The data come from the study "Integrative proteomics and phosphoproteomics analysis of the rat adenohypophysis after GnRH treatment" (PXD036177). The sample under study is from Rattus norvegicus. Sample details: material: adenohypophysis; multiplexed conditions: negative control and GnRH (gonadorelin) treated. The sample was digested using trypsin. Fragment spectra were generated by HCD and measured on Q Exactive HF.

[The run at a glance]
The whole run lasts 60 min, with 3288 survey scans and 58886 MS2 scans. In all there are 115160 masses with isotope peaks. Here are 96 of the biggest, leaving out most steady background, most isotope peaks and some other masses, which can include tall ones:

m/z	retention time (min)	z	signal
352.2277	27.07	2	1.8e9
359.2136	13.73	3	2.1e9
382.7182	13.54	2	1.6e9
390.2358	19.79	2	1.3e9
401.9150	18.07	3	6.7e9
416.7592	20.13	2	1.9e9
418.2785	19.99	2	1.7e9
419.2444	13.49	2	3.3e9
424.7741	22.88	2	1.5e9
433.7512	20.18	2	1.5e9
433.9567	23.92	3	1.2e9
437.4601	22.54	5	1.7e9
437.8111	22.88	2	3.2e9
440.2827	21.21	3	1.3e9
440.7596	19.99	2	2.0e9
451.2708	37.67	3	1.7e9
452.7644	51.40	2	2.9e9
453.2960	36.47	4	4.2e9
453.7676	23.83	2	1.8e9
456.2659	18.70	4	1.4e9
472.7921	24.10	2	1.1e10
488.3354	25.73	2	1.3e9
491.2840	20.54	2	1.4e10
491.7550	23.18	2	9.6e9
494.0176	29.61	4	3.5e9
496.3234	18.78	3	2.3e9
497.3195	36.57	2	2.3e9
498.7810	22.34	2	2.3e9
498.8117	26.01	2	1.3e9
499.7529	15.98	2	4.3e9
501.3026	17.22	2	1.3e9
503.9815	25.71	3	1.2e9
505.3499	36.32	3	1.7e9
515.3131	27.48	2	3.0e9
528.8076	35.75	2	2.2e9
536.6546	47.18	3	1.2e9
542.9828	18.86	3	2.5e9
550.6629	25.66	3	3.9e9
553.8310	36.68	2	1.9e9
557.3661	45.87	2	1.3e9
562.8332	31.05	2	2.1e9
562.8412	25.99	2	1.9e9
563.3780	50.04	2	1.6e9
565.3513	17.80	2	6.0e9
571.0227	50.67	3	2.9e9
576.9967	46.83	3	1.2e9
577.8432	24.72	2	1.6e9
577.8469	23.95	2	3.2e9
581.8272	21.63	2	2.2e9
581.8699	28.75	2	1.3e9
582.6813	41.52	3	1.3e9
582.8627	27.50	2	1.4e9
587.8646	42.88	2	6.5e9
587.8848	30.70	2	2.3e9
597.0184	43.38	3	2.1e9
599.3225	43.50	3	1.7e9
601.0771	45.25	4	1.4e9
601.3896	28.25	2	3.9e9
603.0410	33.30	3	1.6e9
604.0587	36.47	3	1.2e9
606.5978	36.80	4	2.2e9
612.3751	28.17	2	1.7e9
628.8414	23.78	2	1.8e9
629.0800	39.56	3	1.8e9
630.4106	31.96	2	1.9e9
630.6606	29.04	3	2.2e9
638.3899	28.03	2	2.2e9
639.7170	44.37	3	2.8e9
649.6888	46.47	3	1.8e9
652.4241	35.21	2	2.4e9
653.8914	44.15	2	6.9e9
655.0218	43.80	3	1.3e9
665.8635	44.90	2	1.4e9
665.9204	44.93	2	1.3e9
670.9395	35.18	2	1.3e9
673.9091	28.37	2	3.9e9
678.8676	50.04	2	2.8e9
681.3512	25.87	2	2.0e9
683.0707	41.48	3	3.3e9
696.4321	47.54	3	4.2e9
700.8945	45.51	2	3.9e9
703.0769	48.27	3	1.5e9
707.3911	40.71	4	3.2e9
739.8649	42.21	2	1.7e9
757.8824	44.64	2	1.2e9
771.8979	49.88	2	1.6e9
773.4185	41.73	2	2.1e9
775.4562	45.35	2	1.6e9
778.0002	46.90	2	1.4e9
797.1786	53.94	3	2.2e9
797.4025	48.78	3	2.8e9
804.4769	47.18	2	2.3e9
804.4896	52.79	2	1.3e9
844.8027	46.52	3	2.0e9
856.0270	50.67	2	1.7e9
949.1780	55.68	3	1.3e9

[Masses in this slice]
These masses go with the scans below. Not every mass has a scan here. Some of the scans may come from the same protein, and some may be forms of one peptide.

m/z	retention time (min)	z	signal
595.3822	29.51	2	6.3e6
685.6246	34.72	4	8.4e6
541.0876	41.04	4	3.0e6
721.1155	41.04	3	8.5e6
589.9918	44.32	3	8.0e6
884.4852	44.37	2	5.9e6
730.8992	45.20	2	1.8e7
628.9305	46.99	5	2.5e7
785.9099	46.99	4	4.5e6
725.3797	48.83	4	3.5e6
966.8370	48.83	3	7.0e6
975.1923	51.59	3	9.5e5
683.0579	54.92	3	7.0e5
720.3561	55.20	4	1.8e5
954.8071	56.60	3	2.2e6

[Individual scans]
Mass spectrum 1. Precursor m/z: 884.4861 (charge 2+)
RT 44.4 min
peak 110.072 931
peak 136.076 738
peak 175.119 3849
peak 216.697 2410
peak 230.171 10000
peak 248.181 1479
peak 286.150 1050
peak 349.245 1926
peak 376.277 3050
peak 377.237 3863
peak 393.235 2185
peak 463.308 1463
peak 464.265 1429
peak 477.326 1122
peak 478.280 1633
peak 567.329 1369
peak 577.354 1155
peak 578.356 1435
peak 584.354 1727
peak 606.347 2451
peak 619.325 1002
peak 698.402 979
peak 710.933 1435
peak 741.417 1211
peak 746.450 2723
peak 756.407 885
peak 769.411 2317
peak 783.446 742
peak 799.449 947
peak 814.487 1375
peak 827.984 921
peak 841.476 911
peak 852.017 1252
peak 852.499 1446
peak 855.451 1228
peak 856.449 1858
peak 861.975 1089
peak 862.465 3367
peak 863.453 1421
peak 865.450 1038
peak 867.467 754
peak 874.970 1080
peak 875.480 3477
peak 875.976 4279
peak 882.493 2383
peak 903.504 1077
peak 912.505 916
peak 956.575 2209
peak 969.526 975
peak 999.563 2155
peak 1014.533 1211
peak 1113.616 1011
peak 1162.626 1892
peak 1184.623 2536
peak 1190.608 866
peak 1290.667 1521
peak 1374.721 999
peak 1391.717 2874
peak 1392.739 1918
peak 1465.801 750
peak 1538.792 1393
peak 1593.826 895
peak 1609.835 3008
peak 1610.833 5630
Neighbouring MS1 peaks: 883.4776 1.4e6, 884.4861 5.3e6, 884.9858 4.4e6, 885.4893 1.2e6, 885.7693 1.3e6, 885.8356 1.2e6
Explained peaks: 175.12 -> y1; 584.35 -> y5; 698.40 -> y6; 799.45 -> y7; 999.56 -> y9; 1162.63 -> y10; 1290.67 -> y11; 1391.72 -> y12; 377.24 -> b1; 478.28 -> b2; 606.35 -> b3; 769.41 -> b4; 882.49 -> b5; 969.53 -> b6; 1184.62 -> b8; 1465.80 -> b11; 1593.83 -> b12; 286.15 -> y2-NH3; 567.33 -> y5-NH3; 1374.72 -> y12-NH3; 865.45 -> b5-NH3; 349.25 -> a1; 578.36 -> a3; 741.42 -> a4; 875.48 -> prec-H2O++; 875.98 -> prec-NH3++; 136.08 -> imm(Y); 230.17 -> cleaved tag
Best match: [TMT6plex]-FTQYLSTNPALQR [99%]

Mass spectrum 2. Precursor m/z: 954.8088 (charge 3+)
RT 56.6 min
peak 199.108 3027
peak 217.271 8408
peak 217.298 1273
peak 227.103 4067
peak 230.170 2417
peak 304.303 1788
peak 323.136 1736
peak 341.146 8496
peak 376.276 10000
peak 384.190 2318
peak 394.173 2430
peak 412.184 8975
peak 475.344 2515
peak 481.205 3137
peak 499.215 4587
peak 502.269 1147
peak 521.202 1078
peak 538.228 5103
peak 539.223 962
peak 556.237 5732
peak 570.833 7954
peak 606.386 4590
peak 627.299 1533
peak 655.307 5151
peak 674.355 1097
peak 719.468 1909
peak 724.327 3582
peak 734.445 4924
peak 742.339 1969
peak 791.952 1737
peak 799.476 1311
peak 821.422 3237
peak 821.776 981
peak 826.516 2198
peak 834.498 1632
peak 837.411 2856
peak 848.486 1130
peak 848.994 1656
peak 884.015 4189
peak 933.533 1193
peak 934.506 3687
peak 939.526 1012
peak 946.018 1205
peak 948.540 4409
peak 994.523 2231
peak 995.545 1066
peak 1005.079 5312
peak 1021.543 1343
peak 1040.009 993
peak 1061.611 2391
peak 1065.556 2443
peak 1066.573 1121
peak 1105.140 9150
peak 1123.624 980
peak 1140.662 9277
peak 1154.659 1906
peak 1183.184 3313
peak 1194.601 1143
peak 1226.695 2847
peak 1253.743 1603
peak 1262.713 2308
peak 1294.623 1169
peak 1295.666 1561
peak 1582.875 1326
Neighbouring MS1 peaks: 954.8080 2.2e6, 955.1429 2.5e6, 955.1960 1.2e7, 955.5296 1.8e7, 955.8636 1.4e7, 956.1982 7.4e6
Explained peaks: 376.28 -> y1; 475.34 -> y2; 606.39 -> y3; 719.47 -> y4; 834.50 -> y5; 994.52 -> y6; 1065.56 -> y7; 1194.60 -> y8; 1295.67 -> y9; 674.36 -> b4; 821.42 -> b5; 934.51 -> b6; 1021.54 -> b7; 230.17 -> cleaved tag
Best match: [TMT6plex]-SIEDFLSC[Carbamidomethyl]LDSATEAC[Carbamidomethyl]DIMVK[TMT6plex] [99%]

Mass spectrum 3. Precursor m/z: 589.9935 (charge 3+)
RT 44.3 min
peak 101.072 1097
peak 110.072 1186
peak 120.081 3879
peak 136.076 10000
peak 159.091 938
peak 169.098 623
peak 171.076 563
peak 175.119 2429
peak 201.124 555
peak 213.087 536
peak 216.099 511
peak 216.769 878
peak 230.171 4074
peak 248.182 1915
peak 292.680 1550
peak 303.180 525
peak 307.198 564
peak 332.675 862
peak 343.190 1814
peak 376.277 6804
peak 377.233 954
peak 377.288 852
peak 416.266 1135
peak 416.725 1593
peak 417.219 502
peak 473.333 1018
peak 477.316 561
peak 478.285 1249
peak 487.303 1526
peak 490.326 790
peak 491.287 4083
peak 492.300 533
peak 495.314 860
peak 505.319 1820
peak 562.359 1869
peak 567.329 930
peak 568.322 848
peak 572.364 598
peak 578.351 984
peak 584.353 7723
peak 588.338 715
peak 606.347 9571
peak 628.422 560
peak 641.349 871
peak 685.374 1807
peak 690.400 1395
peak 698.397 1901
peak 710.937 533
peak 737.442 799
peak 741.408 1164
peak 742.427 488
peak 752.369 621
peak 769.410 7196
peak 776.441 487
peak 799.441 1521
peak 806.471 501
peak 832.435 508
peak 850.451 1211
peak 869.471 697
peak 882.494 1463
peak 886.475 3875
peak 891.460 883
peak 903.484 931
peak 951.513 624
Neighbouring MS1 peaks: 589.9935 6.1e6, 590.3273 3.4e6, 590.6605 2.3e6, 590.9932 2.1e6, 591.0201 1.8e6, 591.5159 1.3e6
The same neutral mass as scan 1, in a different charge state and at about the same time. Recurring here: that scan's b2, b3, b4, b5, y1, y5, y6 and y7.
Explained peaks: 175.12 -> y1; 303.18 -> y2; 416.27 -> y3; 487.30 -> y4; 584.35 -> y5; 292.68 -> y5++; 698.40 -> y6; 799.44 -> y7; 886.48 -> y8; 478.29 -> b2; 606.35 -> b3; 769.41 -> b4; 882.49 -> b5; 567.33 -> y5-NH3; 588.34 -> b3-H2O; 951.51 -> b6-H2O; 578.35 -> a3; 169.10 -> PA internal; 201.12 -> LS internal; 216.10 -> TN internal; 101.07 -> imm(Q); 120.08 -> imm(F); 136.08 -> imm(Y); 230.17 -> cleaved tag
Best match: [TMT6plex]-FTQYLSTNPALQR [99%]

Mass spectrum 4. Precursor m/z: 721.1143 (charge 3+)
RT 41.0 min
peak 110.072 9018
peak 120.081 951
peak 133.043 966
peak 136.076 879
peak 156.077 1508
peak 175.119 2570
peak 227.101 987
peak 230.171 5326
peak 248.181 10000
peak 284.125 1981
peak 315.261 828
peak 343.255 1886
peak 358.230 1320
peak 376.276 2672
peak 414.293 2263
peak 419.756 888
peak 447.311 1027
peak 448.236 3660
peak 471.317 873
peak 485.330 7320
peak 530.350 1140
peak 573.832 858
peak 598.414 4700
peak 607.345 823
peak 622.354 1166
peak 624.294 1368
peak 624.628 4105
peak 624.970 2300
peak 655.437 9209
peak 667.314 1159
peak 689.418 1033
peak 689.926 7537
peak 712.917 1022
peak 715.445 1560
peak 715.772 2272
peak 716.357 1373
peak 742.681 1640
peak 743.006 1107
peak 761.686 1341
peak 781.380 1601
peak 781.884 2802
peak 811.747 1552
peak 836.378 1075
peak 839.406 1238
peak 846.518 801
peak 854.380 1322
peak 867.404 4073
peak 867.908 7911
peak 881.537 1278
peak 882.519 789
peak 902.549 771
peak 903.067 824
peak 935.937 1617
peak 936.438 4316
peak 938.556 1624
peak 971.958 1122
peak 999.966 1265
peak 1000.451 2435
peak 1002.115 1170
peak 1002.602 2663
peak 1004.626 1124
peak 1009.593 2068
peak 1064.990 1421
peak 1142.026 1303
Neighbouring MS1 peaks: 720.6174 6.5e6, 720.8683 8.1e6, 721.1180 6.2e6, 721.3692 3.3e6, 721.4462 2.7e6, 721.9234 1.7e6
Explained peaks: 376.28 -> y1; 689.42 -> y8++; 902.55 -> y12++; 358.23 -> b1; 471.32 -> b2; 530.35 -> a3; 715.45 -> prec-NH3+++; 230.17 -> cleaved tag
Best match: [TMT6plex]-QISILESVNTNK[TMT6plex]K[TMT6plex] [90%]

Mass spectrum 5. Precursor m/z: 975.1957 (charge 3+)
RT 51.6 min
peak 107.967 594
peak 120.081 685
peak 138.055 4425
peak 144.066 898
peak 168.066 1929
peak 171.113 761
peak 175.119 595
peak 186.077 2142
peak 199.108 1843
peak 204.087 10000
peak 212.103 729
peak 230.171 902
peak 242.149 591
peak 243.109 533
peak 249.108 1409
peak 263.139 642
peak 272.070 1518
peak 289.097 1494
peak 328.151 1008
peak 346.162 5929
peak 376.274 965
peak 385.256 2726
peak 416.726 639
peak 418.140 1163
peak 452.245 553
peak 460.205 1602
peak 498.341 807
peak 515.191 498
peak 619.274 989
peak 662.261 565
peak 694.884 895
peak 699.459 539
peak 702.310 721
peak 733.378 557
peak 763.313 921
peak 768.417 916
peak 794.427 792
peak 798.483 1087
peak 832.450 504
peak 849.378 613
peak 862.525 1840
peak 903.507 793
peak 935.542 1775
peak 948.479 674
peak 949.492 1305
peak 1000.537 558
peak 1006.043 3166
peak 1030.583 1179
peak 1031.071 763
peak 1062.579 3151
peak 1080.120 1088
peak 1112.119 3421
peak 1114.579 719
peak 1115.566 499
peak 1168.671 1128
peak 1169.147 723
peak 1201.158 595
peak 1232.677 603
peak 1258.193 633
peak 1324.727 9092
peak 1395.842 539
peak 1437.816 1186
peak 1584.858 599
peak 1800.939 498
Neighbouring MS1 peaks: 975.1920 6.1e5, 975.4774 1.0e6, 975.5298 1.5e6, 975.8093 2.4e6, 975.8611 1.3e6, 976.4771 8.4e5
Explained peaks: 249.11 -> y2; 346.16 -> y3; 460.21 -> y4; 733.38 -> b4; 832.45 -> b5; 1000.54 -> b7; 1115.57 -> b8; 794.43 -> b10++; 949.49 -> b12++; 1006.04 -> b13++; 1062.58 -> b14++; 1112.12 -> b15++; 1168.67 -> b16++; 1232.68 -> b17++; 328.15 -> y3-H2O; 120.08 -> imm(F); 230.17 -> cleaved tag
Best match: [TMT6plex]-NEIM[Oxidation]VAPDK[TMT6plex]DYFLIVIQNPTE [99%]

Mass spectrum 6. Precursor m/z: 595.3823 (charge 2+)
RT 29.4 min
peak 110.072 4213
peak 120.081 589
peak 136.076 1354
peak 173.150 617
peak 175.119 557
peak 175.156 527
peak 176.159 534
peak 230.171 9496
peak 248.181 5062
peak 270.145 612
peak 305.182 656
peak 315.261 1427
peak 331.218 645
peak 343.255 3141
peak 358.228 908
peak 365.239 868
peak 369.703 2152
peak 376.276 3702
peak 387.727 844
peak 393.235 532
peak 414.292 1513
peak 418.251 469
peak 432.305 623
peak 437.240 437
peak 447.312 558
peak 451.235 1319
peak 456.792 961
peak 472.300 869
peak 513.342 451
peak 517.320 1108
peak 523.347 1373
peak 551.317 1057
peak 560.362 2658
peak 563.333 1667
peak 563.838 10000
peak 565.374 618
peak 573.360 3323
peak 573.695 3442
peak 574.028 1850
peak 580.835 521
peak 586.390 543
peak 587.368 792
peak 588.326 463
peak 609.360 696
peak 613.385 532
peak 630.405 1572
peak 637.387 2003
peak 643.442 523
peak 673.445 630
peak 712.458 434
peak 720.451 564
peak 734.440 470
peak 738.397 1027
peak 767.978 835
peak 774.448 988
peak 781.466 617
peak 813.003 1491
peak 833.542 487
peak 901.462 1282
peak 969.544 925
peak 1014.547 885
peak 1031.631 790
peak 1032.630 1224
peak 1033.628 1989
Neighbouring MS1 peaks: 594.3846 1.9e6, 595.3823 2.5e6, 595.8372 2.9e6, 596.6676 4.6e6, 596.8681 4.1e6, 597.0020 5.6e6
Explained peaks: 376.28 -> y1; 560.36 -> y3; 673.45 -> y4; 331.22 -> b1; 418.25 -> b2; 517.32 -> b3; 630.41 -> b4; 230.17 -> cleaved tag
Best match: [TMT6plex]-TSVIPSK[TMT6plex] [90%]

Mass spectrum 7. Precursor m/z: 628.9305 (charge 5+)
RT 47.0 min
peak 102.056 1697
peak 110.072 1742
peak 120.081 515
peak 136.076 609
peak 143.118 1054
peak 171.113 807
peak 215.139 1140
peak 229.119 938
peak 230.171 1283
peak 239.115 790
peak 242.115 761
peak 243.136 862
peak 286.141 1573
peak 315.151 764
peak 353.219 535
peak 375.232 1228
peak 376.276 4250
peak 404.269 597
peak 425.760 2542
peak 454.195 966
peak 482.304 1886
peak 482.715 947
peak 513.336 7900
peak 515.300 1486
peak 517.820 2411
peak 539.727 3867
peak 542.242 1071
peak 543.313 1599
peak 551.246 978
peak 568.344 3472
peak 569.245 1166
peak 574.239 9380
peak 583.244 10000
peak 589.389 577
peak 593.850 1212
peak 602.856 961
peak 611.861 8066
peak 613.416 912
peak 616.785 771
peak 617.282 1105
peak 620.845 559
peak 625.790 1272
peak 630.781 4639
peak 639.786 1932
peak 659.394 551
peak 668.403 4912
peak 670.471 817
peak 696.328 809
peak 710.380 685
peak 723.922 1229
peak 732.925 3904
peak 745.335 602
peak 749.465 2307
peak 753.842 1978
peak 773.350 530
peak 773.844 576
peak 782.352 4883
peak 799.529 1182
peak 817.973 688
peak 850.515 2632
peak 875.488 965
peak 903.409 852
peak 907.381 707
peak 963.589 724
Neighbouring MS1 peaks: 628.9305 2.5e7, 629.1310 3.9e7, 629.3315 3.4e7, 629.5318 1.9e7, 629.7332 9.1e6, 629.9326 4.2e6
Explained peaks: 376.28 -> y1; 513.34 -> y2; 749.47 -> y4; 375.23 -> y4++; 850.52 -> y5; 425.76 -> y5++; 963.59 -> y6; 482.30 -> y6++; 517.82 -> y7++; 568.34 -> y8++; 611.86 -> y9++; 668.40 -> y10++; 732.93 -> y11++; 817.97 -> y13++; 875.49 -> y14++; 659.39 -> y16+++; 315.15 -> b3++; 907.38 -> b5; 454.20 -> b5++; 539.73 -> b7++; 583.24 -> b8++; 639.79 -> b9++; 696.33 -> b10++; 753.84 -> b11++; 782.35 -> b12++; 903.41 -> b14++; 602.86 -> y9-H2O++; 723.92 -> y11-H2O++; 574.24 -> b8-H2O++; 630.78 -> b9-H2O++; 745.34 -> b11-NH3++; 773.35 -> b12-H2O++; 773.84 -> b12-NH3++; 143.12 -> GL-CO internal; 171.11 -> GL internal; 215.14 -> IT internal; 229.12 -> LD internal; 239.12 -> TH internal; 243.14 -> LE internal; 286.14 -> LDG internal; 102.06 -> imm(E); 110.07 -> imm(H); 136.08 -> imm(Y); 230.17 -> cleaved tag
Best match: [TMT6plex]-M[Oxidation]HDYDGNSLLDGLELSTAITHVHK[TMT6plex] [99%]

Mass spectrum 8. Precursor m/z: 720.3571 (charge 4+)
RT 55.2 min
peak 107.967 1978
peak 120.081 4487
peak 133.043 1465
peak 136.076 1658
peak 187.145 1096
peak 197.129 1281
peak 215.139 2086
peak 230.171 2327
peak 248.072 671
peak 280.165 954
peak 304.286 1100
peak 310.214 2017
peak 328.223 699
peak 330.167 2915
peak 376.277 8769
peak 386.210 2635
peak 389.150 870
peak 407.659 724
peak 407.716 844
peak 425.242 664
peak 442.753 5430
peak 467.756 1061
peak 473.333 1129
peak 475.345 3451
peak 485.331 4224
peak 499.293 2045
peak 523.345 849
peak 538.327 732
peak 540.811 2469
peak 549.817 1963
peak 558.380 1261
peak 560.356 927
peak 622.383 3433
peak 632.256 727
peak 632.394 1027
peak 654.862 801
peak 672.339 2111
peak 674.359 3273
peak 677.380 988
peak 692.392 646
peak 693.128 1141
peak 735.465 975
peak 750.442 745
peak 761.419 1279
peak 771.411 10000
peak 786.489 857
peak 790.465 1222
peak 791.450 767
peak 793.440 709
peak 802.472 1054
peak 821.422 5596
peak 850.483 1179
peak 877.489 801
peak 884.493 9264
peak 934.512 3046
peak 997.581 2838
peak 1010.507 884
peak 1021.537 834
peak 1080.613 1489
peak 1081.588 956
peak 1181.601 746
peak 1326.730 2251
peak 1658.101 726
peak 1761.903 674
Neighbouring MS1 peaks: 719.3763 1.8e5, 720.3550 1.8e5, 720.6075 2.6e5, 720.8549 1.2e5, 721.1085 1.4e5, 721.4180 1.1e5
Against scan 2, the neutral mass is about 15.99 Da heavier. The peaks in common include scan 2's b4, b5, b6, b7, y1 and y2. Moved by the same mass: that scan's y3 to 622.38, y4 to 735.47, y5 to 850.48, y6 to 1010.51.
Explained peaks: 376.28 -> y1; 475.35 -> y2; 622.38 -> y3; 735.47 -> y4; 850.48 -> y5; 1010.51 -> y6; 674.36 -> b4; 821.42 -> b5; 934.51 -> b6; 1021.54 -> b7; 558.38 -> y3-CH4SO; 786.49 -> y5-CH4SO; 389.15 -> C[Carbamidomethyl]LD internal; 120.08 -> imm(F); 133.04 -> imm(C(cam)); 230.17 -> cleaved tag
Best match: [TMT6plex]-SIEDFLSC[Carbamidomethyl]LDSATEAC[Carbamidomethyl]DIM[Oxidation]VK[TMT6plex] [99%]

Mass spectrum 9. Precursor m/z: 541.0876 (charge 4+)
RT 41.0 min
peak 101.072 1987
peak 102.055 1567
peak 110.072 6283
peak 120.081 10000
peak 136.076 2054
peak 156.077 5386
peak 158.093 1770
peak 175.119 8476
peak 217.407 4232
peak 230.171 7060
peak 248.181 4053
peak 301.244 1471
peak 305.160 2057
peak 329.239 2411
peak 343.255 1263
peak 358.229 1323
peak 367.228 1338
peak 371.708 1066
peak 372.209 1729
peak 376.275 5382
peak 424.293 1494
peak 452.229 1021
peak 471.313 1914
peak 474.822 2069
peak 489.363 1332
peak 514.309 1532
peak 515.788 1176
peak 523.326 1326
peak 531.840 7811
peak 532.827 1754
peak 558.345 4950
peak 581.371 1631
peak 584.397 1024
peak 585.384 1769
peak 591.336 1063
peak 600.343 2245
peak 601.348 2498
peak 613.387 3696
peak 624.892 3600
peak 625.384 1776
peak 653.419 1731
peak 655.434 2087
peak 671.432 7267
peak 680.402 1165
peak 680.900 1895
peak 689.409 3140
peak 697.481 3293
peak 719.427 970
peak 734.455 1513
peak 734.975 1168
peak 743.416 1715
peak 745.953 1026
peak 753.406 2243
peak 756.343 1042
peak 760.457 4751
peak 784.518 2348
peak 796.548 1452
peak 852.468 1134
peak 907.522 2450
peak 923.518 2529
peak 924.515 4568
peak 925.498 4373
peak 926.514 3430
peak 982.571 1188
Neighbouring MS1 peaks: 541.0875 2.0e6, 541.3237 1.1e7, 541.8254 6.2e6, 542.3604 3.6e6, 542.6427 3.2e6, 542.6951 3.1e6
The same neutral mass as scan 4, at another charge and at about the same time. Shared peaks include that scan's b1, b2, y1 and y8++.
Explained peaks: 376.28 -> y1; 424.29 -> y3++; 474.82 -> y4++; 531.84 -> y5++; 581.37 -> y6++; 624.89 -> y7++; 689.41 -> y8++; 745.95 -> y9++; 358.23 -> b1; 471.31 -> b2; 558.35 -> b3; 671.43 -> b4; 784.52 -> b5; 523.33 -> y5-NH3++; 680.40 -> y8-H2O++; 680.90 -> y8-NH3++; 653.42 -> b4-H2O; 982.57 -> b7-H2O; 101.07 -> imm(Q); 102.06 -> imm(E); 230.17 -> cleaved tag
Best match: [TMT6plex]-QISILESVNTNK[TMT6plex]K[TMT6plex] [99%]
Apparently also in the isolation window: [TMT6plex]-VQGVFFR [z=2] - 175.12 -> y1; 613.39 -> b4; 753.41 -> y6; 760.46 -> b5; 907.52 -> b6

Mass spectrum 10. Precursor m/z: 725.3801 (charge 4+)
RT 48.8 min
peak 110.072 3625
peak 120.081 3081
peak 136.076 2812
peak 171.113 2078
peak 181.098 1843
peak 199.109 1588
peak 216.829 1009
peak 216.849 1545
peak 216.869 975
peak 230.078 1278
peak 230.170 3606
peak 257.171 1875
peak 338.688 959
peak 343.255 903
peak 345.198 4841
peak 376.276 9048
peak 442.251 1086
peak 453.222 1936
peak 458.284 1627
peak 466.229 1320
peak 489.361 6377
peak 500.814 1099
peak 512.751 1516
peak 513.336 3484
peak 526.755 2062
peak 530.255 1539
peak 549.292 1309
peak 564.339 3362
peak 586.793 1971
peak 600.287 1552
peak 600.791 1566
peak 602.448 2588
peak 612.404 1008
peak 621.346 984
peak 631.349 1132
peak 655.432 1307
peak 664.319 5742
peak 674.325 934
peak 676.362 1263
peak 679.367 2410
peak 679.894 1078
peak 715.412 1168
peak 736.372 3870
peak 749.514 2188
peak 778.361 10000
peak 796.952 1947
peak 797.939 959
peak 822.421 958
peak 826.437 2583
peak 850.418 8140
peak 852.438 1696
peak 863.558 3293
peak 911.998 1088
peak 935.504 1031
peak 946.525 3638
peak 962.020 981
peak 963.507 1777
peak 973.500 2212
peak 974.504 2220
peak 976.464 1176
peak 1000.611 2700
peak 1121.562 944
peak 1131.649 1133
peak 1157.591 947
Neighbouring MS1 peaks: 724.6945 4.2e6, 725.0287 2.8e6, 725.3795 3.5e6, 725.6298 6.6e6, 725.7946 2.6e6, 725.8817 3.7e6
Explained peaks: 376.28 -> y1; 489.36 -> y2; 602.45 -> y3; 749.51 -> y4; 863.56 -> y5; 1000.61 -> y6; 500.81 -> y6++; 1131.65 -> y7; 679.89 -> y9++; 715.41 -> y10++; 796.95 -> y11++; 962.02 -> y14++; 549.29 -> b3; 664.32 -> b4; 778.36 -> b5; 976.46 -> b7; 171.11 -> PT-CO internal; 181.10 -> PT-H2O internal; 199.11 -> PT internal; 230.08 -> DN internal; 110.07 -> imm(H); 120.08 -> imm(F); 136.08 -> imm(Y); 230.17 -> cleaved tag
Best match: [TMT6plex]-STMDNPTTTQYANLMHNFILK[TMT6plex] [99%]
Apparently also in the isolation window: [TMT6plex]-LDYDNIPTVVFSHPPIGTVGLTEDEAVHK[TMT6plex] [z=5] - 458.28 -> b2; 513.34 -> y2; 612.40 -> y3; 621.35 -> b3; 736.37 -> b4; 850.42 -> b5; 963.51 -> b6

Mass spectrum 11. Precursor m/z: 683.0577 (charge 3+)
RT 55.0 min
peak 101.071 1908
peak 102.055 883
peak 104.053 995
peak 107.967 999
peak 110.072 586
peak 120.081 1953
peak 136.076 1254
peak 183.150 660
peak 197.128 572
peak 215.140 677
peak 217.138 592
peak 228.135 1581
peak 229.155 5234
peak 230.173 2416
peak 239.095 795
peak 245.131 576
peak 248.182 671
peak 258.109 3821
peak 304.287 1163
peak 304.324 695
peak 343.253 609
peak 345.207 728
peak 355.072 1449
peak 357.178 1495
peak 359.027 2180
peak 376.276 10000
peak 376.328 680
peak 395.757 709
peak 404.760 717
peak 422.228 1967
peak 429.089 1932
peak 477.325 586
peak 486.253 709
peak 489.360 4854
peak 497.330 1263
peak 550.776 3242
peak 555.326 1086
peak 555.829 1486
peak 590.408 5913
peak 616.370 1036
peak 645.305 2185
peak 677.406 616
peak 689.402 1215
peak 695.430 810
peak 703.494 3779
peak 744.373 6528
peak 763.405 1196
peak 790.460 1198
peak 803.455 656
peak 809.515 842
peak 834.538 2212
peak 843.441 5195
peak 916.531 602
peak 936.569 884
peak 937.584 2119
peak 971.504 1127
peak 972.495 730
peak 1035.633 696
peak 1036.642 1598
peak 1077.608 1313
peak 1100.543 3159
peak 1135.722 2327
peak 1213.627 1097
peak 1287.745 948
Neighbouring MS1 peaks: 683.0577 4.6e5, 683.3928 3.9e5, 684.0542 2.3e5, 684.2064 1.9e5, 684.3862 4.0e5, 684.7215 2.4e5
Explained peaks: 376.28 -> y1; 489.36 -> y2; 590.41 -> y3; 703.49 -> y4; 834.54 -> y5; 645.31 -> b4; 744.37 -> b5; 843.44 -> b6; 971.50 -> b7; 1100.54 -> b8; 1213.63 -> b9; 197.13 -> LT-H2O internal; 215.14 -> LT internal; 217.14 -> LM-CO internal; 228.14 -> VQ internal; 245.13 -> LM internal; 258.11 -> QE internal; 357.18 -> VQE internal; 101.07 -> imm(Q); 102.06 -> imm(E); 104.05 -> imm(M)
Best match: [TMT6plex]-EGNDVVQELMLTLK[TMT6plex] [99%]

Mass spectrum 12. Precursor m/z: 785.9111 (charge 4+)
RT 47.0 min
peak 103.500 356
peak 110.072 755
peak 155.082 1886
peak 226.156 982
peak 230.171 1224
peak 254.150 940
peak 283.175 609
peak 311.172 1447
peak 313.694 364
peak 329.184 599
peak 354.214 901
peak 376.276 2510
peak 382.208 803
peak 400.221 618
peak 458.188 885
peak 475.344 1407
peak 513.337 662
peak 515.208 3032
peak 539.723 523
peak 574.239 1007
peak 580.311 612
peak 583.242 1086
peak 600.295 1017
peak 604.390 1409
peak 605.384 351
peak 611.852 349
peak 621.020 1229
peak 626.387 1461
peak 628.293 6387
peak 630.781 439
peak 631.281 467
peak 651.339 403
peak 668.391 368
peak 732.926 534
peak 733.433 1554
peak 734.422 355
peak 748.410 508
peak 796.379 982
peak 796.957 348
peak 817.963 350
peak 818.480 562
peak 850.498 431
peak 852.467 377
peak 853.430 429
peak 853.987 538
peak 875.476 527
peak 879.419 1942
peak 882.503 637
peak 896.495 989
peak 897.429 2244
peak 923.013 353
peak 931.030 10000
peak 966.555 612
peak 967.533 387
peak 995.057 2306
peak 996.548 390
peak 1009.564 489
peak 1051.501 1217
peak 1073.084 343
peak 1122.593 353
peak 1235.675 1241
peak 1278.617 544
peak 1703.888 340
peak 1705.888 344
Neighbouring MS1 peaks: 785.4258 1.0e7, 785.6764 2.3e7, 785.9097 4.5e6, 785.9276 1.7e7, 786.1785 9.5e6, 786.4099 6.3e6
Same neutral mass as scan 7, in a different charge state and at about the same time. Recurring here: that scan's y1, y2, y5, y9++, y10++, y11++, y13++ and y14++.
Explained peaks: 376.28 -> y1; 513.34 -> y2; 850.50 -> y5; 611.85 -> y9++; 668.39 -> y10++; 732.93 -> y11++; 817.96 -> y13++; 875.48 -> y14++; 539.72 -> b7++; 583.24 -> b8++; 923.01 -> y15-H2O++; 574.24 -> b8-H2O++; 630.78 -> b9-H2O++; 631.28 -> b9-NH3++; 110.07 -> imm(H)
Best match: [TMT6plex]-M[Oxidation]HDYDGNSLLDGLELSTAITHVHK[TMT6plex] [90%]

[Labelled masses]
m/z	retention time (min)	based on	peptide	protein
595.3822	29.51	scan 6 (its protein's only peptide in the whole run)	[TMT6plex]-TSVIPSK[TMT6plex]	Lemd3 (rests on one peptide)
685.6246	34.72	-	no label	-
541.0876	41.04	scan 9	[TMT6plex]-QISILESVNTNK[TMT6plex]K[TMT6plex]	Ufl1
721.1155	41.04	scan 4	[TMT6plex]-QISILESVNTNK[TMT6plex]K[TMT6plex]	Ufl1
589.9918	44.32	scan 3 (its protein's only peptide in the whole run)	[TMT6plex]-FTQYLSTNPALQR	LINE-1 retrotransposable element ORF1 protein (Q6TXE2) (rests on one peptide)
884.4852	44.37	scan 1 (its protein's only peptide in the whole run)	[TMT6plex]-FTQYLSTNPALQR	LINE-1 retrotransposable element ORF1 protein (Q6TXE2) (rests on one peptide)
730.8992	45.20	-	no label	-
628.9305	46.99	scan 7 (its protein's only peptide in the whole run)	[TMT6plex]-M[Oxidation]HDYDGNSLLDGLELSTAITHVHK[TMT6plex]	Mcfd2 (rests on one peptide)
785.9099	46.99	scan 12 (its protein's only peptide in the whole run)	[TMT6plex]-M[Oxidation]HDYDGNSLLDGLELSTAITHVHK[TMT6plex]	Mcfd2 (rests on one peptide)
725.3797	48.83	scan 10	[TMT6plex]-STMDNPTTTQYANLMHNFILK[TMT6plex]	Dynlrb1
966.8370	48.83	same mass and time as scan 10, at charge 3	[TMT6plex]-STMDNPTTTQYANLMHNFILK[TMT6plex]	Dynlrb1
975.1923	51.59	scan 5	[TMT6plex]-NEIM[Oxidation]VAPDK[TMT6plex]DYFLIVIQNPTE	Dynlrb1
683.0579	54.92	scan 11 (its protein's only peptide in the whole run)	[TMT6plex]-EGNDVVQELMLTLK[TMT6plex]	Fam98c (rests on one peptide)
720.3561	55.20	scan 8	[TMT6plex]-SIEDFLSC[Carbamidomethyl]LDSATEAC[Carbamidomethyl]DIM[Oxidation]VK[TMT6plex]	Ufl1
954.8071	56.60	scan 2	[TMT6plex]-SIEDFLSC[Carbamidomethyl]LDSATEAC[Carbamidomethyl]DIMVK[TMT6plex]	Ufl1

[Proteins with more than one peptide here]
- Scans 2, 4, 8 and 9: 2 peptides of E3 UFM1-protein ligase 1 (Ufl1, B2GV24). These scans cover residues 403-415 and 633-653 of its 793 residues.
- Scans 5 and 10: 2 peptides of Dynein light chain roadblock-type 1 (Dynlrb1, P62628). These scans cover residues 32-52 and 76-96 of its 96 residues.